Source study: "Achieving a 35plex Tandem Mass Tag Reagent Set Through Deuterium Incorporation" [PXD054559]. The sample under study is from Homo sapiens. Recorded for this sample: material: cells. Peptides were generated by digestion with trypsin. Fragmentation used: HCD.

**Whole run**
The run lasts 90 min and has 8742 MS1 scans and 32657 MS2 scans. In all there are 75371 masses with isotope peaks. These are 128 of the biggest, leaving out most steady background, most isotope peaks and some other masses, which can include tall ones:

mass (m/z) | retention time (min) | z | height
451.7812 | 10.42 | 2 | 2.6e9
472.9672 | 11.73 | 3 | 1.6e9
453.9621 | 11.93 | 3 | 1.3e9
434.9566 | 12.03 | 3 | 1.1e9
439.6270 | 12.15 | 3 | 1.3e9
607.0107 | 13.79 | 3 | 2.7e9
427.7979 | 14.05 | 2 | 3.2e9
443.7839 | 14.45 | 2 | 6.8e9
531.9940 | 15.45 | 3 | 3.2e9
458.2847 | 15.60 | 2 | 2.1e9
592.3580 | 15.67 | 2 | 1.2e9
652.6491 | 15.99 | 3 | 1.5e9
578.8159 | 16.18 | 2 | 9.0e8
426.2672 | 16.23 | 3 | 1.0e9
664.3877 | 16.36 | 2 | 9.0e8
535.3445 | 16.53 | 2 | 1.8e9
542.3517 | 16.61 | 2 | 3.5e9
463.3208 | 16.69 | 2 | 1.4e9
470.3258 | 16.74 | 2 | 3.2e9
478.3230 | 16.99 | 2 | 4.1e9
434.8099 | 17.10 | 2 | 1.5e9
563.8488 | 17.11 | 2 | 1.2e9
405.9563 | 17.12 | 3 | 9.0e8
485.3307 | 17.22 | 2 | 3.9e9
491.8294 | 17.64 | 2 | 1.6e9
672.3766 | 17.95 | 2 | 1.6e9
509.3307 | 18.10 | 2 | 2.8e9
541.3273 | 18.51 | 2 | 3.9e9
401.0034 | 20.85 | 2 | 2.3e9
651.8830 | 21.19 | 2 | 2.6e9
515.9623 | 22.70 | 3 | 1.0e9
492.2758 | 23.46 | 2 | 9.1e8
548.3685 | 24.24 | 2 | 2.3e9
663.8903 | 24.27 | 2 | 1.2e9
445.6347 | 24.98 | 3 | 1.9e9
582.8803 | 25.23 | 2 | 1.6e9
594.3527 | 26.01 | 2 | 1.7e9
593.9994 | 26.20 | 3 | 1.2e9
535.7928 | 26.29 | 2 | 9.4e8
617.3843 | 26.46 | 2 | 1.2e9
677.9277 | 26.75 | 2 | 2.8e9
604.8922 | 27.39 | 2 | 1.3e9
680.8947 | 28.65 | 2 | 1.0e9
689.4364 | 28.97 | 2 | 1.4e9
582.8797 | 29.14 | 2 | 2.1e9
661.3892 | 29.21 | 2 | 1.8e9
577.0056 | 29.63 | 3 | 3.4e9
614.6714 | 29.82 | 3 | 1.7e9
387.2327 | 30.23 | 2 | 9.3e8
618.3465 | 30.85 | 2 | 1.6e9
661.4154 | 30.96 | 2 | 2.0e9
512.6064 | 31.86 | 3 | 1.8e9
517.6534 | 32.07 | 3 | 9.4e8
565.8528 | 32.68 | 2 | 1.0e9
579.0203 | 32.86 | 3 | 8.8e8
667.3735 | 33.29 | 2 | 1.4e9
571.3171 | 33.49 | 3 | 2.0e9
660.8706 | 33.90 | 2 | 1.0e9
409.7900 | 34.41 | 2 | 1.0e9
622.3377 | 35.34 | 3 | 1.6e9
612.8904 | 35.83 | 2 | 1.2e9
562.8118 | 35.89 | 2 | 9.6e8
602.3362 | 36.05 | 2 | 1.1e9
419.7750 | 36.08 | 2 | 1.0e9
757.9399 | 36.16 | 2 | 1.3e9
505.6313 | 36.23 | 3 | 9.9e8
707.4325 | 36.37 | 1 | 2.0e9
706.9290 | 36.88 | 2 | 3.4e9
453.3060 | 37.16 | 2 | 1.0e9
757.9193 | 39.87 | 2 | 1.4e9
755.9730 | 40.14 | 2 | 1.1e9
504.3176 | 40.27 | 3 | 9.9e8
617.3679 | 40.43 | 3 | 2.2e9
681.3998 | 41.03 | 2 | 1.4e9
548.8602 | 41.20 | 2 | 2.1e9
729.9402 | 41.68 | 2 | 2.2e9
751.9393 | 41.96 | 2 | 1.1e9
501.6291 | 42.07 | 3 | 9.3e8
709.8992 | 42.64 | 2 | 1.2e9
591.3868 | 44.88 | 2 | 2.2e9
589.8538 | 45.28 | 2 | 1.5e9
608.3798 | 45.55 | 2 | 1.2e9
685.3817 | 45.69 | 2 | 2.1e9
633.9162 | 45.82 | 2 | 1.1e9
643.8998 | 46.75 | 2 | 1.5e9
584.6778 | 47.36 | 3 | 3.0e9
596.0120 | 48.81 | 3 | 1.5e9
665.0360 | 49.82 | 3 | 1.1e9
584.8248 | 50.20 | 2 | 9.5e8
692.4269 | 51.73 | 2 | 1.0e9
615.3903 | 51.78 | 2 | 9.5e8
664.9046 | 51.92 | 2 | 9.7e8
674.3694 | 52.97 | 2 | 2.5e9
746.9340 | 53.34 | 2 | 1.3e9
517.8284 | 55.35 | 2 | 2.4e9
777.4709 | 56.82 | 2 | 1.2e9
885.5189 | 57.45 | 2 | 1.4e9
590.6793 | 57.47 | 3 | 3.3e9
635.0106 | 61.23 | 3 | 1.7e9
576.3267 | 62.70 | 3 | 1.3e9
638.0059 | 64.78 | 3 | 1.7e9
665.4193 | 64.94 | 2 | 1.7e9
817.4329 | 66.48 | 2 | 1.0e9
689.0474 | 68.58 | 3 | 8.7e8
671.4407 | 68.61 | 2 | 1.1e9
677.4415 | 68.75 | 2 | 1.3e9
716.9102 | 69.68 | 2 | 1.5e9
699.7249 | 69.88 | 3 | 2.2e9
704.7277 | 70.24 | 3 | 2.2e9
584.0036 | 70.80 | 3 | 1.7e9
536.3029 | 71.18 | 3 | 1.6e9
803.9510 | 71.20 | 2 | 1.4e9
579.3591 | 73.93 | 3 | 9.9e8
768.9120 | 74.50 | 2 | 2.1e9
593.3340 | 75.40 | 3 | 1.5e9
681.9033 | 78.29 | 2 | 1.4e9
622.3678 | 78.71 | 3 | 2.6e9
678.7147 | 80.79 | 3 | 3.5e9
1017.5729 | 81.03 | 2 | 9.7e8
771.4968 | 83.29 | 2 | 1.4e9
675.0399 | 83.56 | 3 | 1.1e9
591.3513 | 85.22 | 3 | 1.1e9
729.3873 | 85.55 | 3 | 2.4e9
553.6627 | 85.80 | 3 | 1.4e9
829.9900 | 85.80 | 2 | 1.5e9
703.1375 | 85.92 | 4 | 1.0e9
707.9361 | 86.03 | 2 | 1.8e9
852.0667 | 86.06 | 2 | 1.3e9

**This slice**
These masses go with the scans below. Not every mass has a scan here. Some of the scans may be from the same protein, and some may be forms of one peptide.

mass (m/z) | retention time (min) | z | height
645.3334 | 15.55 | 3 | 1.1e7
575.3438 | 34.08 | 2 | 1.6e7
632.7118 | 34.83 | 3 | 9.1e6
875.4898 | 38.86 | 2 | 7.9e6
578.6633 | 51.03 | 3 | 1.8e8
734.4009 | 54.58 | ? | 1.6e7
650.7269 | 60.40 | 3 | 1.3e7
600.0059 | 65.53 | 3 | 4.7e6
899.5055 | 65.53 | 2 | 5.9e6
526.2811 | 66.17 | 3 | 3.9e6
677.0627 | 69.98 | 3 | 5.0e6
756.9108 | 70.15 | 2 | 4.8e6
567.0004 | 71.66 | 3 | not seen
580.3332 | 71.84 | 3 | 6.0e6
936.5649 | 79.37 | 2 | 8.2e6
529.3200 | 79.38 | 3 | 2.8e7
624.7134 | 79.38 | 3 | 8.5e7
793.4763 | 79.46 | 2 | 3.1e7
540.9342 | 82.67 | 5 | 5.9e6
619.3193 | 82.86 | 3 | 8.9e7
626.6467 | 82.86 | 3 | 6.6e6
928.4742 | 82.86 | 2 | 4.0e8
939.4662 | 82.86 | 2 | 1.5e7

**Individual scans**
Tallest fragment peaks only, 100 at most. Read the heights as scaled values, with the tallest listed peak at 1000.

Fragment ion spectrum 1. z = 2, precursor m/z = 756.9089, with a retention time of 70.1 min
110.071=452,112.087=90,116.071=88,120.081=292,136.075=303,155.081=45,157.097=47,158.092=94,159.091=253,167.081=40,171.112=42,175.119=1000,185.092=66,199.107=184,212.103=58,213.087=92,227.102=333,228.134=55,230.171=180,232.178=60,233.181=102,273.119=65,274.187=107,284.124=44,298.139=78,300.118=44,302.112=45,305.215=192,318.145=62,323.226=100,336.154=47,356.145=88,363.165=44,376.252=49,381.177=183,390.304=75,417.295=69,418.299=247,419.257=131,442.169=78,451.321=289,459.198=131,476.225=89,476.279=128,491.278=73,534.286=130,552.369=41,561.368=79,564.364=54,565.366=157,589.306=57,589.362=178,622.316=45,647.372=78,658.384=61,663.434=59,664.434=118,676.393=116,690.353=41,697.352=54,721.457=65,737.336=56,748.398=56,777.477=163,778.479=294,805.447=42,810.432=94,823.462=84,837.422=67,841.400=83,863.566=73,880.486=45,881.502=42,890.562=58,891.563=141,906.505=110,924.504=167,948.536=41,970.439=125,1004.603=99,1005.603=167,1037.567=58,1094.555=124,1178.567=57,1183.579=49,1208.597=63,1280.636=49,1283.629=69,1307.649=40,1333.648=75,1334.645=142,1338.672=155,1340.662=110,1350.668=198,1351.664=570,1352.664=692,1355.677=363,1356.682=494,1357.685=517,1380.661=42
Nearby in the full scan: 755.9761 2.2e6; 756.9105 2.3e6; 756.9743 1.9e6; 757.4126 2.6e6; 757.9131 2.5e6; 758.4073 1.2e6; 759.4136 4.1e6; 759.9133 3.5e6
Annotated peaks:
175.119: y1
120.081: imm F
159.091: imm W
305.215: whole tag
589.362: b3
924.504: b6
459.198: y3-NH3
419.257: b1
476.279: b2
1094.555: y9
676.393: b4
906.505: b6-H2O
158.092: y1-NH3
112.087: imm R-NH3
476.225: y3
823.462: b5
561.368: a3
837.422: y6
273.119: y2-NH3
318.145: internal SFT-H2O
658.384: b4-H2O
589.306: y4
748.398: parent-NH3^2+
336.154: internal SFT
805.447: b5-H2O
690.353: y5
Potential peptides: {"(+304.21)-NGISFTIWDR": 0.99}
From: Ubiquitin-like modifier-activating enzyme 6 (UBA6, A0AVT1)

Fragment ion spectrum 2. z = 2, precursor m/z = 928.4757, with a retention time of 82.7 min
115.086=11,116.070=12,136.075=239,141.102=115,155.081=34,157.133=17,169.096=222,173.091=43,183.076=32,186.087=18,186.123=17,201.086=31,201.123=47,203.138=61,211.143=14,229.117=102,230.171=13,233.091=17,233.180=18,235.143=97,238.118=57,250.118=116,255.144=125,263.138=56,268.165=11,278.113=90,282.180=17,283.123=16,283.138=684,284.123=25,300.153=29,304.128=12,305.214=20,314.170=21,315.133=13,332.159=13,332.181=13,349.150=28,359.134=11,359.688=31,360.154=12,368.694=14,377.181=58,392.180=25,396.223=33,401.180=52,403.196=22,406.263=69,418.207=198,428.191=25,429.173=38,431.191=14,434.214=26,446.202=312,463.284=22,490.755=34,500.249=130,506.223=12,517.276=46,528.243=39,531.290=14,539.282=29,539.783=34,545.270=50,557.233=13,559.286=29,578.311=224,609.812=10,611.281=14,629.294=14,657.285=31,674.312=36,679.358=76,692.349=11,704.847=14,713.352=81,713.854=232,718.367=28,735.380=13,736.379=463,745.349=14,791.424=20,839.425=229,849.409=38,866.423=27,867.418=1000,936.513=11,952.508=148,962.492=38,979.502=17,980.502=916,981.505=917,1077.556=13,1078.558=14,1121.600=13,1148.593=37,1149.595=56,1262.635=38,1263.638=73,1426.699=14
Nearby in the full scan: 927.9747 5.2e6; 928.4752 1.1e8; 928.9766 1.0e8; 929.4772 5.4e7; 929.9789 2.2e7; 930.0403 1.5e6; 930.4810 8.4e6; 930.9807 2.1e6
Annotated peaks:
867.418: b6
981.505: b7 isotope
980.502: b7
283.138: internal PAN
736.379: b5
446.202: internal PANY
136.075: imm Y
839.425: a6
578.311: b3
952.508: a7
679.358: b4
406.263: b1
203.138: y2
377.181: internal NYV
545.270: internal PANYV
849.409: b6-H2O
962.492: b7-H2O
1262.635: b10
1148.593: b9
674.312: internal PANYVE
396.223: internal LPAN
300.153: internal VEA
349.150: internal ANY
718.367: b5-H2O
392.180: internal YVE
463.284: b2
314.170: y3-H2O
305.214: whole tag
282.180: internal LPA
1078.558: b8 isotope
1077.556: b8
332.181: y3
506.223: internal NYVE
Potential peptides: {"(+304.21)-TGDTGMLPANYVEAI": 0.99}
From: LIM and SH3 domain protein 1 (LASP1, Q14847)

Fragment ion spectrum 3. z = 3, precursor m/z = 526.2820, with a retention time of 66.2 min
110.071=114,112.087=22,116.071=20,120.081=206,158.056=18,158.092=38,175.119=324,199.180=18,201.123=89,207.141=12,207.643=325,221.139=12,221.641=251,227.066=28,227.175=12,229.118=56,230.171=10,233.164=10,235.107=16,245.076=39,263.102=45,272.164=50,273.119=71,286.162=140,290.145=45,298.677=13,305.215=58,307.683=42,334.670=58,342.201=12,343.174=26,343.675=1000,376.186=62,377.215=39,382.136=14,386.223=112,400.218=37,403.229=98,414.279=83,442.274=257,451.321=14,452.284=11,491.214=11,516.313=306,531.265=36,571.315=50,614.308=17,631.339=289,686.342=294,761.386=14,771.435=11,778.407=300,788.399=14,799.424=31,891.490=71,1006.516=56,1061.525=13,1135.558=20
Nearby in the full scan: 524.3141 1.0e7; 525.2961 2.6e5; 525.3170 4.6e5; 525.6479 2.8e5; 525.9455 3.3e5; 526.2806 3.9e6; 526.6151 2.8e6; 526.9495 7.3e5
Annotated peaks:
343.675: b3^2+
175.119: y1
516.313: y4
778.407: y6
686.342: b3
631.339: y5
442.274: b1
221.641: b1^2+
120.081: imm F
286.162: b2^2+
110.071: imm H
403.229: y3
201.123: internal DI-CO
414.279: a1
891.490: y7
273.119: y2-NH3
376.186: internal DIF
334.670: b3-H2O^2+
305.215: whole tag
1006.516: y8
229.118: internal DI
571.315: b2
290.145: y2
263.102: internal FD
245.076: internal ED
158.092: y1-NH3
400.218: b4^2+
531.265: b6^2+
799.424: b4
227.066: internal ED-H2O
112.087: imm R-NH3
1135.558: y9
199.180: internal II-CO
614.308: y5-NH3
235.107: internal FD-CO
761.386: y6-NH3
1061.525: b6
227.175: internal II
342.201: internal DII
491.214: internal DIFD
771.435: a4
Potential peptides: {"(+304.21)-HEDIFDIIDR": 0.99}
From: Tubulin gamma-2 chain (TUBG2, Q9NRH3) (or a close relative)

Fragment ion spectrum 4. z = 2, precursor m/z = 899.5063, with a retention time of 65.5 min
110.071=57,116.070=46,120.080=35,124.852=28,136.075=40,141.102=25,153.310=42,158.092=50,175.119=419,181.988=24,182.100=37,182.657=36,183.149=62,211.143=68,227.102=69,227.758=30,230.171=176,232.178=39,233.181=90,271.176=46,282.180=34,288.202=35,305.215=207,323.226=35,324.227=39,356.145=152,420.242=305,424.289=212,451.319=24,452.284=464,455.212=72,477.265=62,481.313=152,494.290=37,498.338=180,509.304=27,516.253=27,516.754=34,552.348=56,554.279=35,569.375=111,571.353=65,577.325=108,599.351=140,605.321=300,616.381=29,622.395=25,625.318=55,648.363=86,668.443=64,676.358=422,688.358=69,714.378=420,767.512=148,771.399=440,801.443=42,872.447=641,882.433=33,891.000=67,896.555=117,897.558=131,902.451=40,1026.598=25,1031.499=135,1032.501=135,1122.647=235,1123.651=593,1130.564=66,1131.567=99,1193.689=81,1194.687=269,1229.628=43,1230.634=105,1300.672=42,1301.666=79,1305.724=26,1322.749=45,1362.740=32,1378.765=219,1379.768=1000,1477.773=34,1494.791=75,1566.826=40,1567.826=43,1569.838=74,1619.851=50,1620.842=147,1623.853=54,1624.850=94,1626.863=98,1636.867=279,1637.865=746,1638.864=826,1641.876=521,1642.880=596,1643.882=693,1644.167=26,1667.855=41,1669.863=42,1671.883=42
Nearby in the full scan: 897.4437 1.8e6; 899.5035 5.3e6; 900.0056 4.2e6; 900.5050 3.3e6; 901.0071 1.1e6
Annotated peaks:
676.358: b4
175.119: y1
420.242: b1
605.321: b3
1122.647: y10
1378.765: y13
305.215: whole tag
498.338: y4
481.313: y4-NH3
356.145: internal PEE
767.512: y7
1032.501: b7 isotope
1031.499: b7
897.558: y8 isotope
896.555: y8
569.375: y5
577.325: a3
648.363: a4
1193.689: y11
455.212: internal PEEV
891.000: parent-NH3^2+
1130.564: b8
668.443: y6
477.265: b2
552.348: y5-NH3
625.318: internal PEEVVA
158.092: y1-NH3
271.176: y2-NH3
1229.628: b9
1300.672: b10
902.451: b6
324.227: internal PLL
554.279: internal PEEVV
288.202: y2
282.180: internal APL
Potential peptides: {"(+304.21)-DGQAPEEVVAPLLR": 0.99}
From: Tubulin polyglutamylase complex subunit 1 (TPGS1, Q6ZTW0)

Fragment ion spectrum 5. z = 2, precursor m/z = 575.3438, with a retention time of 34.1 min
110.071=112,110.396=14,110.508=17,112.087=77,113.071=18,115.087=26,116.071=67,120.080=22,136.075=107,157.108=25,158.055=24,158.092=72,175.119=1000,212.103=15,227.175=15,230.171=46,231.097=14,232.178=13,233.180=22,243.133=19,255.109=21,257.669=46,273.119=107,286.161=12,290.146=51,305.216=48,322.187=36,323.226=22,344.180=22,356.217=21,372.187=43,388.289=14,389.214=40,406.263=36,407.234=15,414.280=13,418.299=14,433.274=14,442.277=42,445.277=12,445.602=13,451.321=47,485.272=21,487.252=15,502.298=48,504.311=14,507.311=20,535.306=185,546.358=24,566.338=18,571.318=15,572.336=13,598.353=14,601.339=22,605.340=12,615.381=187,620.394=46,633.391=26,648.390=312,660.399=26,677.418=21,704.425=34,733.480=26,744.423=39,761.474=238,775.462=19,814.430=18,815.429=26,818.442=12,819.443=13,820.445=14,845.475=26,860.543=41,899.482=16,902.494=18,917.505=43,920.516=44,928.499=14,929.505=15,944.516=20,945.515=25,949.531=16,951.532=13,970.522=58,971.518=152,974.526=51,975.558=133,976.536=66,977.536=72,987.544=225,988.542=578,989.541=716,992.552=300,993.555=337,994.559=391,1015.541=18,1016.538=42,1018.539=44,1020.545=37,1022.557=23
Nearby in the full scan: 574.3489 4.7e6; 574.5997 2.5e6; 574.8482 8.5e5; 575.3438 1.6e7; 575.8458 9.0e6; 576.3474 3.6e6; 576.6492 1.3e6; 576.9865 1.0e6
Annotated peaks:
175.119: y1
648.390: b3
761.474: b4
615.381: y5
535.306: b2
975.558: b6
273.119: y2-NH3
112.087: imm R-NH3
158.092: y1-NH3
290.146: y2
305.216: whole tag
502.298: y4
620.394: a3
372.187: y3-NH3
860.543: b5
389.214: y3
744.423: y6
406.263: b1
733.480: a4
157.108: y1-H2O
356.217: internal ELL
485.272: y4-NH3
507.311: a2
566.338: parent-H2O^2+
598.353: y5-NH3
Potential peptides: {"(+304.21)-TELLVDR": 0.99}
From: Mitochondrial intermediate peptidase (MIPEP, Q99797) (or a close relative)

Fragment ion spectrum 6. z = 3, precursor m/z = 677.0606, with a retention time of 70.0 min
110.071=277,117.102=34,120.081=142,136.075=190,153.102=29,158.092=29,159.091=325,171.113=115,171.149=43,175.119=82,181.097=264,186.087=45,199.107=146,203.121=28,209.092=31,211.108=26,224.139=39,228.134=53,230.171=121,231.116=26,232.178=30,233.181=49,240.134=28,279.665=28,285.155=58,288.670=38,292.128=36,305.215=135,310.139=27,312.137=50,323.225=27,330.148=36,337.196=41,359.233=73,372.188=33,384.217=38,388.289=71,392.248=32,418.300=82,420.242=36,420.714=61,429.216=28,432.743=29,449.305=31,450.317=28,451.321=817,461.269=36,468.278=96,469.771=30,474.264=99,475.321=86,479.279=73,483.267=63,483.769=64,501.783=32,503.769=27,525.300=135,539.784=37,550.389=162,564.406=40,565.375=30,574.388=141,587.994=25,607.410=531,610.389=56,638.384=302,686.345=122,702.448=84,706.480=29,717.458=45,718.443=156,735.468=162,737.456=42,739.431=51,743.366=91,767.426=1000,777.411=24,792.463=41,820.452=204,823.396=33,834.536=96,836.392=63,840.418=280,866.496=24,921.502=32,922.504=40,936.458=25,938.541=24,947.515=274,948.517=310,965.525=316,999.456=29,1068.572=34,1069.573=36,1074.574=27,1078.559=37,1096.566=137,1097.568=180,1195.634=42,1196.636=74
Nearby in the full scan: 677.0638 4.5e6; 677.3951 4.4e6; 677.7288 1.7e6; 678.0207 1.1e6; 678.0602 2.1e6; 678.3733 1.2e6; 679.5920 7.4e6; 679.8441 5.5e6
Annotated peaks:
767.426: b4
451.321: y1
607.410: y3
965.525: b6
948.517: b6-H2O isotope
638.384: b3
947.515: b6-H2O
181.097: internal PT-H2O
136.075: imm Y
1097.568: b7 isotope
550.389: y2
735.468: y4
718.443: y4-NH3
199.107: internal PT
1096.566: b7
305.215: whole tag
525.300: b2
171.113: internal GI
468.278: b1
834.536: y5
285.155: internal VQG
610.389: a3
228.134: internal VQ
739.431: a4
312.137: internal PTM-H2O
186.087: internal QG
717.458: y4-H2O
1195.634: b8
1078.559: b7-H2O
1069.573: a7 isotope
330.148: internal PTM
1068.572: a7
158.092: internal QG-CO
429.216: internal PTMV
203.121: internal MV-CO
231.116: internal MV
Potential peptides: {"(+304.21)-YGIEPTMVVQGVK(+304.21)": 0.99}
From: Ubiquitin-like modifier-activating enzyme 6 (UBA6, A0AVT1)

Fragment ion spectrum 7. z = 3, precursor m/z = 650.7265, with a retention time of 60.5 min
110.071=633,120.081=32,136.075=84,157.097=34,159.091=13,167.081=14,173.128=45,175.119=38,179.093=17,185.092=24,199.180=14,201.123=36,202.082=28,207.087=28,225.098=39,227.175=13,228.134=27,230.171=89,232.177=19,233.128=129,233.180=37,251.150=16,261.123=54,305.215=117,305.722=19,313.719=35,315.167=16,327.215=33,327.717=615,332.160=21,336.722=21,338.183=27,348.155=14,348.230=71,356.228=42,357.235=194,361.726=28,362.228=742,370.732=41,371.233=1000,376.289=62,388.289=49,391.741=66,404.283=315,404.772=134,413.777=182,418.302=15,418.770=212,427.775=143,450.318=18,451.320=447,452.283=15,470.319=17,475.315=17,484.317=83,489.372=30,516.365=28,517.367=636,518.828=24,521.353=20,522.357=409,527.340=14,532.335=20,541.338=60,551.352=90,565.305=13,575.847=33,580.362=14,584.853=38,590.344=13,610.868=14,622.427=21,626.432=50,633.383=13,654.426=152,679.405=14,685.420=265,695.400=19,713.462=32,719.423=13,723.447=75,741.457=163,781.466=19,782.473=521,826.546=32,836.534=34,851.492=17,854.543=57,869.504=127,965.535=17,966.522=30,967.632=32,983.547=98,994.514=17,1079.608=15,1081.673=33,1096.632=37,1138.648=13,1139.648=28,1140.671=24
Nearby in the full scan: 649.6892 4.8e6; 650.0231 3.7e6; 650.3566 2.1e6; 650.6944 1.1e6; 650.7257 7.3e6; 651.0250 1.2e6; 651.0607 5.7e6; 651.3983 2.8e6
Annotated peaks:
371.233: b4^2+
362.228: b4-H2O^2+
517.367: b2
110.071: imm H
327.717: b3^2+
782.473: y4
451.320: y1
522.357: y2
404.283: b1
685.420: y3
418.770: b5-H2O^2+
741.457: b4
654.426: b3
427.775: b5^2+
233.128: internal PY-CO
869.504: y5
305.215: whole tag
983.547: y6
136.075: imm Y
484.317: b6^2+
723.447: b4-H2O
391.741: y4^2+
376.289: a1
541.338: b7^2+
854.543: b5
261.123: internal PY
626.432: a3
173.128: internal SI-CO
225.098: internal HS
584.853: b8^2+
1096.632: y7
201.123: internal SI
836.534: b5-H2O
157.097: internal SP-CO
575.847: b8-H2O^2+
1081.673: b7
713.462: a4
967.632: b6
826.546: a5
489.372: a2
966.522: y6-NH3
202.082: internal NS
207.087: internal HS-H2O
228.134: internal LN
338.183: internal IHS
185.092: internal SP
332.160: internal PYA
532.335: b7-H2O^2+
851.492: y5-H2O
475.315: b6-H2O^2+
965.535: y6-H2O
251.150: internal IH
315.167: internal LNS
1079.608: y7-NH3
199.180: internal IL-CO
167.081: internal SP-H2O
348.155: internal SPY
633.383: b9^2+
227.175: internal IL
Potential peptides: {"(+304.21)-VIHSILNSPYAK(+304.21)": 0.99}
From: Tubulin gamma-2 chain (TUBG2, Q9NRH3) (or a close relative)

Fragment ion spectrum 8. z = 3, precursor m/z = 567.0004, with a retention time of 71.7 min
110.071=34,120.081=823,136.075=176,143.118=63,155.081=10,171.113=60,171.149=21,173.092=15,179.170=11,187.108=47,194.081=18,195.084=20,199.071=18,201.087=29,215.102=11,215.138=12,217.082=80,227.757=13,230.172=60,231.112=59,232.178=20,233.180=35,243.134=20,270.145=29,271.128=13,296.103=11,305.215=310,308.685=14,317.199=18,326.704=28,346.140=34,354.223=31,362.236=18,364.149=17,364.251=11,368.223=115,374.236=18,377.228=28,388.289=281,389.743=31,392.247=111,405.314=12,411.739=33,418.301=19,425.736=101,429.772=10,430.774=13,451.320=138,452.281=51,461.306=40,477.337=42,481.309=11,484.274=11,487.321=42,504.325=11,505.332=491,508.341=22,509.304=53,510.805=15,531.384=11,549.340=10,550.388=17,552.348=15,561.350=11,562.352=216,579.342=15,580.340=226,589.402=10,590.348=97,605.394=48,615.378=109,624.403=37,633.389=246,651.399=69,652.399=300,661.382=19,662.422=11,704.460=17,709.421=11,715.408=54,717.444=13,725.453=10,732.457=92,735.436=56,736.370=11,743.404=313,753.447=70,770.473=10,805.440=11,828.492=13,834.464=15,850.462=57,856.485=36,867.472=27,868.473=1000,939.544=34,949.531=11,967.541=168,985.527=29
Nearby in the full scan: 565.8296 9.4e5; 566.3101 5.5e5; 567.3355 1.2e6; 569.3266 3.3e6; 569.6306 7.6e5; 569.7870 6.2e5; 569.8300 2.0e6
Annotated peaks:
868.473: b5
120.081: imm F
505.332: b2
305.215: whole tag
652.399: b3
633.389: y3
562.352: y2
967.541: b6
451.320: y1
392.247: b1
615.378: y3-H2O
732.457: y4
217.082: internal TD
753.447: b4
143.118: internal VA-CO
171.113: internal VA
850.462: b5-H2O
735.436: b4-H2O
187.108: internal DV-CO
477.337: a2
487.321: b2-H2O
624.403: a3
346.140: internal FTD-H2O
939.544: a6
317.199: y3^2+
199.071: internal TD-H2O
364.149: internal FTD
308.685: y3-NH3^2+
215.102: internal DV
949.531: b6-H2O
364.251: a1
725.453: a4
Potential peptides: {"(+304.21)-SLFTDVVAE(-18.01)K(+304.21)": 0.90}
From: Alpha-2-macroglobulin (A2M, Q7SIH1, Bos taurus), a common contaminant

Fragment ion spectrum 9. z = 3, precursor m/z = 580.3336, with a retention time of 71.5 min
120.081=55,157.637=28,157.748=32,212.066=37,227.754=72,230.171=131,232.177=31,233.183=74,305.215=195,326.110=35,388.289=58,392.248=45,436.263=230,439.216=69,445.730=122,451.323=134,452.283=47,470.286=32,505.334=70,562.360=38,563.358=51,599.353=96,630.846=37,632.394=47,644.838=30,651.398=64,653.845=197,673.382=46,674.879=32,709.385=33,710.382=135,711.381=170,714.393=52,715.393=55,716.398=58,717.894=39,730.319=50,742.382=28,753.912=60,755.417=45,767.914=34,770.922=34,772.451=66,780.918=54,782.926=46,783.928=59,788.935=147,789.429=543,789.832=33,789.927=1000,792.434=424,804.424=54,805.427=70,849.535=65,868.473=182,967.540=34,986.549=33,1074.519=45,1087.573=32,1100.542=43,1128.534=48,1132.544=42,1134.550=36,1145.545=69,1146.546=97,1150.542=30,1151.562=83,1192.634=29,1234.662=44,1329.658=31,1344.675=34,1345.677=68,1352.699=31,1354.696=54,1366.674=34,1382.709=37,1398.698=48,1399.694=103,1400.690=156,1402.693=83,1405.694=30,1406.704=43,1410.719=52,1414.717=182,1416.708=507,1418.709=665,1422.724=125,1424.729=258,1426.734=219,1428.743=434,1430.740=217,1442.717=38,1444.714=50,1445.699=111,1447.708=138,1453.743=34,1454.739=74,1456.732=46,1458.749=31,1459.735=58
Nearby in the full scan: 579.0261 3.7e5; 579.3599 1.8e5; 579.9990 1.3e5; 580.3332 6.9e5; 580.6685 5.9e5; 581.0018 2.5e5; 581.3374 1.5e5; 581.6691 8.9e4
Annotated peaks:
436.263: y5^2+
305.215: whole tag
868.473: b5
451.323: y1
505.334: b2
772.451: y4
120.081: imm F
673.382: y3
755.417: y4-NH3
392.248: b1
1234.662: y8
967.540: b6
986.549: y6
Potential peptides: {"(+304.21)-SLFTDVVAEK(+304.21) with a sodium ion in place of a proton (+21.982 Da) (unlocalised)": 0.40}
From: Alpha-2-macroglobulin (A2M, Q7SIH1, Bos taurus), a common contaminant, if the peptide is right

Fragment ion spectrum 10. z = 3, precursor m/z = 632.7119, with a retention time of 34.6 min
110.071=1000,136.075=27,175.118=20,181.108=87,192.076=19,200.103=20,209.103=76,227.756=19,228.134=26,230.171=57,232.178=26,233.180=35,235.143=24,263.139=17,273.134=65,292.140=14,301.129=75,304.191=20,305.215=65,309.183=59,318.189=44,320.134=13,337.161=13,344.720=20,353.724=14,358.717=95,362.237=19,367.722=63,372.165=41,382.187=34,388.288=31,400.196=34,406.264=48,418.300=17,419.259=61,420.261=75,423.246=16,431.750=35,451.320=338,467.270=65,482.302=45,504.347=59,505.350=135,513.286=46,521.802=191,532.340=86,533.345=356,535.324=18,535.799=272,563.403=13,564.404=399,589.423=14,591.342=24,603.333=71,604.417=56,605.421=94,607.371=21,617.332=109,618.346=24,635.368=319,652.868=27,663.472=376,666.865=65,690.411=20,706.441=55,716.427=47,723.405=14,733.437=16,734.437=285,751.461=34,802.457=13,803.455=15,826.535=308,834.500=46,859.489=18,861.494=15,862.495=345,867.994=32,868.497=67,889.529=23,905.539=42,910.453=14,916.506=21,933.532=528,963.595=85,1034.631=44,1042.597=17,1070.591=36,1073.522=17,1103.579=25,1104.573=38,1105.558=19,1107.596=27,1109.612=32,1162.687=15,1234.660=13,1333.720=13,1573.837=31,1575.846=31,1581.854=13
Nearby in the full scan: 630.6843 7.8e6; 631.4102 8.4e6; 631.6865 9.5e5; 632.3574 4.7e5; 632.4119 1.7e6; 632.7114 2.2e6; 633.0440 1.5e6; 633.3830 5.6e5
Annotated peaks:
110.071: imm H
933.532: b6
564.404: y2
663.472: y3
862.495: b5
451.320: y1
635.368: b3
826.535: y4
734.437: b4
535.799: b7^2+
617.332: b8^2+
181.108: internal AH-CO
963.595: y5
209.103: internal AH
301.129: internal HY
666.865: b9^2+
305.215: whole tag
273.134: internal HY-CO
706.441: a4
406.264: b1
716.427: b4-H2O
834.500: a5
513.286: internal HYVL
482.302: y5^2+
1034.631: y6
905.539: a6
372.165: internal AHY
1070.591: b7
400.196: internal HYV
136.075: imm Y
228.134: internal VQ
618.346: b3-NH3
235.143: internal YV-CO
607.371: a3
916.506: b6-NH3
200.103: internal QA
1042.597: a7
263.139: internal YV
1162.687: y7
723.405: b10^2+
337.161: internal QAH
Potential peptides: {"(+304.21)-TQTVQAHYVLK(+304.21)": 0.99}
From: Alpha-2-macroglobulin (A2M, Q7SIH1, Bos taurus), a common contaminant

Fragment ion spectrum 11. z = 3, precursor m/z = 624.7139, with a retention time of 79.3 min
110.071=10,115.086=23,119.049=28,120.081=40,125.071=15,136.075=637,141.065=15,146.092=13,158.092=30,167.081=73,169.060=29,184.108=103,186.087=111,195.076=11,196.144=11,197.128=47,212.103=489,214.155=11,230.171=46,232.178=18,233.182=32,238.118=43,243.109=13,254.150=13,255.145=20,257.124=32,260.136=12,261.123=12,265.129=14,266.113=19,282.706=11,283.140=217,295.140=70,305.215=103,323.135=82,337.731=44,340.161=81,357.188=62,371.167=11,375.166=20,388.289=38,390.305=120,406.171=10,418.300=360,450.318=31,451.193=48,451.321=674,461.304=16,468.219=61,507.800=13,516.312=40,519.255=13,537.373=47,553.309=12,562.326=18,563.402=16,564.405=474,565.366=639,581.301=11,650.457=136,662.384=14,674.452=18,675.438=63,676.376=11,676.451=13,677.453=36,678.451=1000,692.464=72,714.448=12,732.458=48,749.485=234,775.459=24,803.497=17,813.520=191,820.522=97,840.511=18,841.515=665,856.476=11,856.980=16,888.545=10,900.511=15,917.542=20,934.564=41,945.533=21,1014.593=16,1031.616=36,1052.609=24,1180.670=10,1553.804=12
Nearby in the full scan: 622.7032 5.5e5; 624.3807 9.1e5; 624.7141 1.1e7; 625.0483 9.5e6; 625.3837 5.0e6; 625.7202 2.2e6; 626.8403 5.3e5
Annotated peaks:
678.451: b3
451.321: y1
841.515: b4
565.366: b2
136.075: imm Y
212.103: internal PN
564.405: y2
418.300: b1
749.485: y4
283.140: internal PNA
813.520: a4
650.457: a3
390.305: a1
186.087: internal NA
184.108: internal PN-CO
305.215: whole tag
820.522: y5
340.161: internal PNAG
692.464: y3
675.438: y3-NH3
468.219: internal PNAGQ
732.458: y4-NH3
537.373: a2
934.564: y6
516.312: y7^2+
120.081: imm F
1031.616: y7
257.124: internal AGQ
158.092: internal NA-CO
1052.609: b6
917.542: y6-NH3
375.166: internal YPN
674.452: y3-H2O
803.497: y5-NH3
1014.593: y7-NH3
243.109: internal NAG
507.800: y7-NH3^2+
261.123: internal YP
371.167: internal NAGQ
581.301: internal PNAGQL
282.706: y2^2+
1180.670: b8
Potential peptides: {"(+304.21)-IFLYPNAGQLK(+304.21)": 0.99}
From: Mitochondrial intermediate peptidase (MIPEP, Q99797)

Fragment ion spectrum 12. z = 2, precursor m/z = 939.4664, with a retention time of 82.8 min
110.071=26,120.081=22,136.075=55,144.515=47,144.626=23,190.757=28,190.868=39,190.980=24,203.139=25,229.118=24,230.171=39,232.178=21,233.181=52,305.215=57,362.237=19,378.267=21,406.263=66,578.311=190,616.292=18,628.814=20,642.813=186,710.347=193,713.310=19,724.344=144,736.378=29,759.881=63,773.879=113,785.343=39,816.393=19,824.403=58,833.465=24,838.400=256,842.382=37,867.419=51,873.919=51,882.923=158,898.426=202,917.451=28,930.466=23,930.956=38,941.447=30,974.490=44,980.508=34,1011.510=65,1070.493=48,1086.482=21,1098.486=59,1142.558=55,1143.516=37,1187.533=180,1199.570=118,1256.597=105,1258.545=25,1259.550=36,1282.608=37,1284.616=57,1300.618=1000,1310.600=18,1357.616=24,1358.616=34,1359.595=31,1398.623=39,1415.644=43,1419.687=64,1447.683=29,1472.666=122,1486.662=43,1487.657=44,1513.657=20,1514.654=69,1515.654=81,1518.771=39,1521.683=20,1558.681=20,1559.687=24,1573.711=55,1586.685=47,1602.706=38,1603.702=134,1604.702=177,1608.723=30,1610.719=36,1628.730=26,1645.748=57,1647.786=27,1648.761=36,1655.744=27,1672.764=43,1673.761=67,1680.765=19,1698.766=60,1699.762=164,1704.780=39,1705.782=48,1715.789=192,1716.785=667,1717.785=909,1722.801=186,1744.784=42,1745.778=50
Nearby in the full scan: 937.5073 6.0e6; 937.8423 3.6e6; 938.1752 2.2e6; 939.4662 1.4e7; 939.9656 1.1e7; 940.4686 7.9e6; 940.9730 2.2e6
Compared with scan 2, this peptide measures about 21.98 Da heavier. Recurring here: that scan's b1, b3, b5, b6, b7 and y2.
Annotated peaks:
1300.618: y12
898.426: y8
578.311: b3
1472.666: y14
1199.570: y11
406.263: b1
1011.510: y9
305.215: whole tag
1142.558: y10
136.075: imm Y
867.419: b6
1415.644: y13
1398.623: y13-NH3
930.956: parent-NH3^2+
1282.608: y12-H2O
980.508: b7
736.378: b5
203.139: y2
930.466: parent-H2O^2+
378.267: a1
713.310: y6-NH3
616.292: y5
Potential peptides: {"(+304.21)-TGDTGMLPANYVEAI, carrying a sodium ion in place of a proton (+21.982 Da) at an undetermined site": 0.90}
From: LIM and SH3 domain protein 1 (LASP1, Q14847)

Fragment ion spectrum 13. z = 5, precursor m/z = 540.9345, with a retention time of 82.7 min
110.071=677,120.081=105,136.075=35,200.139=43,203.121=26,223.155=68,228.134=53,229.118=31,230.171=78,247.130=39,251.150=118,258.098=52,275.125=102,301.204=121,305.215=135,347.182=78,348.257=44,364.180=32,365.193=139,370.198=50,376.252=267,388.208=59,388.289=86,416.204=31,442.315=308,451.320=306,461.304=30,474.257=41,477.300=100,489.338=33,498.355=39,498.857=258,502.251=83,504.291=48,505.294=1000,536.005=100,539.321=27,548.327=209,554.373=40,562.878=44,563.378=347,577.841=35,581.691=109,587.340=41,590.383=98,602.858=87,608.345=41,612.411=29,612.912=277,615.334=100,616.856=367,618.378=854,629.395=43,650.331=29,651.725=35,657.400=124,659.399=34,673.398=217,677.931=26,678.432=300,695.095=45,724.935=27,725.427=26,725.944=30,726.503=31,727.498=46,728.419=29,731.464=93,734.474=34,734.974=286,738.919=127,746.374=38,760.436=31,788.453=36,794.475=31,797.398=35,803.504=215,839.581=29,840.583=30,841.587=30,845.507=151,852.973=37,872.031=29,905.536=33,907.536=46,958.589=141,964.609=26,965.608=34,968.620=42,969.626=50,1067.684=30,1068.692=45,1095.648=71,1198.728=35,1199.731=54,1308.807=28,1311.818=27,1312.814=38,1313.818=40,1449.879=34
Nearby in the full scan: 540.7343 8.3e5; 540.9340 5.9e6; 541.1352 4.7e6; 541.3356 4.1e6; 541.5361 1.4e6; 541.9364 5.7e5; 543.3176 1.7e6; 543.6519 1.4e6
Annotated peaks:
505.294: b2
618.378: b3
110.071: imm H
616.856: b8^2+
563.378: y4^2+
442.315: y2^2+
451.320: y1
678.432: y6^2+
734.974: y7^2+
612.912: y5^2+
376.252: b1
498.857: y3^2+
673.398: b9^2+
803.504: y8^2+
548.327: b7^2+
845.507: b5
958.589: b6
365.193: internal NIH
305.215: whole tag
738.919: b10^2+
657.400: y11^3+
251.150: internal IH
581.691: y9^3+
275.125: internal HH
477.300: a2
536.005: y8^3+
590.383: a3
731.464: b4
502.251: internal NIHH
1095.648: b7
223.155: internal IH-CO
388.208: internal IHH
228.134: internal IN
695.095: y12^3+
348.257: a1
200.139: internal IN-CO
608.345: b8-NH3^2+
554.373: y4-H2O^2+
247.130: internal HH-CO
852.973: b12^2+
788.453: b11^2+
229.118: internal VE
872.031: y9^2+
539.321: b7-H2O^2+
Potential peptides: {"(+304.21)-AELINIHHLMVELK(+304.21)K(+304.21)": 0.99}
From: Vacuolar protein sorting-associated protein 52 homolog (VPS52, Q8N1B4)

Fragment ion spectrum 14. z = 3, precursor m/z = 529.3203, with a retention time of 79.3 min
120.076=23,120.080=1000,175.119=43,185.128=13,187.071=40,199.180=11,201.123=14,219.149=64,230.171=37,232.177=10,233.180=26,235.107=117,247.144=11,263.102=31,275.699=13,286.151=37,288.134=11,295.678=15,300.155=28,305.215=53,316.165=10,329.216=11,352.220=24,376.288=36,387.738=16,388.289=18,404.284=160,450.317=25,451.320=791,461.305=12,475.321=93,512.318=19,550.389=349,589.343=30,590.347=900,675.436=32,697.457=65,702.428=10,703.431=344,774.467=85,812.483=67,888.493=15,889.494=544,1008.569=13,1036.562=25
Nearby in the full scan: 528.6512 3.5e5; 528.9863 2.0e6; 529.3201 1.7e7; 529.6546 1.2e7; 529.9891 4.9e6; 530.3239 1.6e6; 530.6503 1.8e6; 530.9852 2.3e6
Annotated peaks:
120.080: imm F
590.347: b3
451.320: y1
889.494: b6
550.389: y2
703.431: b4
404.284: b1
235.107: internal DF-CO
475.321: b2
774.467: b5
812.483: y4
697.457: y3
219.149: internal FV-CO
305.215: whole tag
187.071: internal AD
376.288: a1
675.436: a4
263.102: internal DF
300.155: internal ADL
1036.562: b7
185.128: internal LA
1008.569: a7
275.699: y2^2+
247.144: internal FV
Potential peptides: {"(+304.21)-VADLADFVK(+304.21)": 0.99}
From: Mitochondrial intermediate peptidase (MIPEP, Q99797)

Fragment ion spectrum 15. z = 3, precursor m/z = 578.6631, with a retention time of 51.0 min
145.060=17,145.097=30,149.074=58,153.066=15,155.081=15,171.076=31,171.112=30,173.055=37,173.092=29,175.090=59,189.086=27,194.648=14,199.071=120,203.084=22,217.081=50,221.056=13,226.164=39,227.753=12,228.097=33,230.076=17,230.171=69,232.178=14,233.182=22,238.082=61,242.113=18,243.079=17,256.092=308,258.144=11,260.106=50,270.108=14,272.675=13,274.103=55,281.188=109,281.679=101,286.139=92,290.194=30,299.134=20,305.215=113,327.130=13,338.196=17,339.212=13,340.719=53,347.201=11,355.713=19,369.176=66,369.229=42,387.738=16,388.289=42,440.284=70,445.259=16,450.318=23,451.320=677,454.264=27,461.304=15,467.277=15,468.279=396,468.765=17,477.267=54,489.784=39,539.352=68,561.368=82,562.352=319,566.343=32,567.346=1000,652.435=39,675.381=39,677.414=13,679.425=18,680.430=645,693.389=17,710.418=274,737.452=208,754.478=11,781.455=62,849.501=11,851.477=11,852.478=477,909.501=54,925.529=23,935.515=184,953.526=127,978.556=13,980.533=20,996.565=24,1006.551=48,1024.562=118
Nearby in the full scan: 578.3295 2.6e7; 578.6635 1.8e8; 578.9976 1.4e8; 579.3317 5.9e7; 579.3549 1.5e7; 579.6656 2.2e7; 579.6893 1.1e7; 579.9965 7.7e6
Annotated peaks:
567.346: b2
451.320: y1
680.430: b3
852.478: b5
468.279: b1
562.352: y2-NH3
256.092: internal GDT-H2O
710.418: y3
737.452: b4
935.515: b6-H2O
953.526: b6
199.071: internal DT-H2O
1024.562: b7
305.215: whole tag
281.679: y2-NH3^2+
286.139: internal LGD
561.368: y2-H2O
440.284: a1
539.352: a2
781.455: y4
175.090: internal AM-CO
274.103: internal GDT
217.081: internal DT
260.106: internal MQ
1006.551: b7-H2O
226.164: y1^2+
652.435: a3
173.055: internal GD
171.112: internal LG
145.097: internal TA-CO
290.194: y2^2+
173.092: internal TA
189.086: internal DT-CO
996.565: a7
925.529: a6
203.084: internal AM
355.713: y3^2+
693.389: y3-NH3
145.060: internal GD-CO
155.081: internal TA-H2O
347.201: y3-NH3^2+
Potential peptides: {"(+304.21)-YVLGDTAMQK(+304.21)": 0.99}
From: Ubiquitin-like modifier-activating enzyme 6 (UBA6, A0AVT1)

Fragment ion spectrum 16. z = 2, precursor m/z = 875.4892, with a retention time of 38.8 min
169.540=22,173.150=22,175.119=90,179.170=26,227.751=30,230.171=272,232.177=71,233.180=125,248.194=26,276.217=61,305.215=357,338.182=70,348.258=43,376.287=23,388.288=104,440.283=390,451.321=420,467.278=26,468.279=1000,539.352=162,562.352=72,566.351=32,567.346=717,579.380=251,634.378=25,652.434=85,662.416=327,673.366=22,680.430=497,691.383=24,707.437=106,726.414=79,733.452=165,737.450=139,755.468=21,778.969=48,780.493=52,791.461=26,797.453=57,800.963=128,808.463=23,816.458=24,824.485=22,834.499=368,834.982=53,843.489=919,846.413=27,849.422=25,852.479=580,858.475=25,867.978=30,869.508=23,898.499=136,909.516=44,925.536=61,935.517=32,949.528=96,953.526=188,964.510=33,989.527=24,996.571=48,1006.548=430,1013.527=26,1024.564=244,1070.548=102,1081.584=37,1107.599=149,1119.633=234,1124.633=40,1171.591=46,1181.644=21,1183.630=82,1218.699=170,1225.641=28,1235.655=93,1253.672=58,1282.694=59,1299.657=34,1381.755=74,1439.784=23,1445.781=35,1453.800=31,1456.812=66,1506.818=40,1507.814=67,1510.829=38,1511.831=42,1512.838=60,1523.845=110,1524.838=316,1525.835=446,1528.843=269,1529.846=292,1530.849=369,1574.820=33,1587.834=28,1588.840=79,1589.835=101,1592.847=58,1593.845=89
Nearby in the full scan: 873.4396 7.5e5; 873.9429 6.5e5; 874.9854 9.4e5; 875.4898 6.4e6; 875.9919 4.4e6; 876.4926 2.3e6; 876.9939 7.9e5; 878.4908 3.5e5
Against scan 15, this peptide measures about 16.00 Da heavier. The peaks in common include scan 15's b1, b2, b3, b4, b5, b6, b7 and y1. Shifted by that mass: that scan's y3 to 726.414, y4 to 797.453.
Annotated peaks:
468.279: b1
843.489: parent-CH4SO^2+
567.346: b2
852.479: b5
680.430: b3
1006.548: b7-H2O
451.321: y1
440.283: a1
834.499: y5-CH4SO
305.215: whole tag
662.416: b3-H2O
579.380: y2
1024.564: b7
1119.633: y8-CH4SO
953.526: b6
1218.699: y9-CH4SO
733.452: y4-CH4SO
539.352: a2
1107.599: b8-CH4SO
737.450: b4
898.499: y5
1070.548: y7
949.528: y6-CH4SO
1235.655: b9-CH4SO
652.434: a3
1183.630: y8
726.414: y3
562.352: y2-NH3
925.536: a6
1282.694: y9
797.453: y4
996.571: a7
1171.591: b8
1299.657: b9
935.517: b6-H2O
1013.527: y6
824.485: a5
Potential peptides: {"(+304.21)-YVLGDTAM(+15.99)QK(+304.21)": 0.99}
From: Ubiquitin-like modifier-activating enzyme 6 (UBA6, A0AVT1)

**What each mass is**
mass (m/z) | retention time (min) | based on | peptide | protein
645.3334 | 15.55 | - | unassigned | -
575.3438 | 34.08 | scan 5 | (+304.21)-TELLVDR | MIPEP (or a close relative)
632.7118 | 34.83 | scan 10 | (+304.21)-TQTVQAHYVLK(+304.21) | A2M of Bos taurus, a contaminant
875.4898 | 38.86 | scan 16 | (+304.21)-YVLGDTAM(+15.99)QK(+304.21) | UBA6
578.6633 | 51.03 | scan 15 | (+304.21)-YVLGDTAMQK(+304.21) | UBA6
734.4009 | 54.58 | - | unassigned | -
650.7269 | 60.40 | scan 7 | (+304.21)-VIHSILNSPYAK(+304.21) | TUBG2 (or a close relative)
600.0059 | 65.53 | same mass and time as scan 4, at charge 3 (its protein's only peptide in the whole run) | (+304.21)-DGQAPEEVVAPLLR | TPGS1 (rests on one peptide)
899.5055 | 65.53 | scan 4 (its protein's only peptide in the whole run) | (+304.21)-DGQAPEEVVAPLLR | TPGS1 (rests on one peptide)
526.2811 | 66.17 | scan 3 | (+304.21)-HEDIFDIIDR | TUBG2 (or a close relative)
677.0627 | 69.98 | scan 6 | (+304.21)-YGIEPTMVVQGVK(+304.21) | UBA6
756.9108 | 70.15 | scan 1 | (+304.21)-NGISFTIWDR | UBA6
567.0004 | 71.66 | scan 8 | (+304.21)-SLFTDVVAE(-18.01)K(+304.21) | A2M of Bos taurus, a contaminant
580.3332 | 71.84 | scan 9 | (+304.21)-SLFTDVVAEK(+304.21) with a sodium ion in place of a proton (+21.982 Da); the site is not settled (only a guess) | A2M of Bos taurus, a contaminant, if the peptide is right
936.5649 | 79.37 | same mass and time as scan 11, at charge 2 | (+304.21)-IFLYPNAGQLK(+304.21) | MIPEP
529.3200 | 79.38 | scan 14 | (+304.21)-VADLADFVK(+304.21) | MIPEP
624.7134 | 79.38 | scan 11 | (+304.21)-IFLYPNAGQLK(+304.21) | MIPEP
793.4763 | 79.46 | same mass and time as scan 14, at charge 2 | (+304.21)-VADLADFVK(+304.21) | MIPEP
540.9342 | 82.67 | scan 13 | (+304.21)-AELINIHHLMVELK(+304.21)K(+304.21) | VPS52
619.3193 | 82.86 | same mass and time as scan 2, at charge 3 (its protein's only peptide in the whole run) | (+304.21)-TGDTGMLPANYVEAI | LASP1 (rests on one peptide)
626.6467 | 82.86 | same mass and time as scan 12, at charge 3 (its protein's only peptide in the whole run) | (+304.21)-TGDTGMLPANYVEAI plus a sodium ion in place of a proton (+21.982 Da), site not determined | LASP1 (rests on one peptide)
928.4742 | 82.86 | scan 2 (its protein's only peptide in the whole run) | (+304.21)-TGDTGMLPANYVEAI | LASP1 (rests on one peptide)
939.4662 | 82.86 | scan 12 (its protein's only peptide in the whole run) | (+304.21)-TGDTGMLPANYVEAI with a sodium ion in place of a proton (+21.982 Da) (unlocalised) | LASP1 (rests on one peptide)

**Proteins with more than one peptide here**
- Scans 1, 6, 15 and 16: 3 peptides of Ubiquitin-like modifier-activating enzyme 6 (UBA6, A0AVT1). These scans cover residues 49-58, 948-957 and 979-991 of its 1052 residues.
- Scans 3 and 7: 2 peptides of Tubulin gamma-2 chain (TUBG2, Q9NRH3). These scans cover residues 73-84 and 115-124 of its 451 residues. Each could also come from a close relative.
- Scans 5, 11 and 14: 3 peptides of Mitochondrial intermediate peptidase (MIPEP, Q99797). These scans cover residues 88-94, 118-126 and 270-280 of its 713 residues. 1 of the peptides could also come from a close relative.
- Scans 8 and 10: 2 peptides of Alpha-2-macroglobulin (A2M, Q7SIH1, Bos taurus), a common contaminant. These scans cover residues 72-81 and 473-483 of its 1510 residues. Scan 9 may belong here too.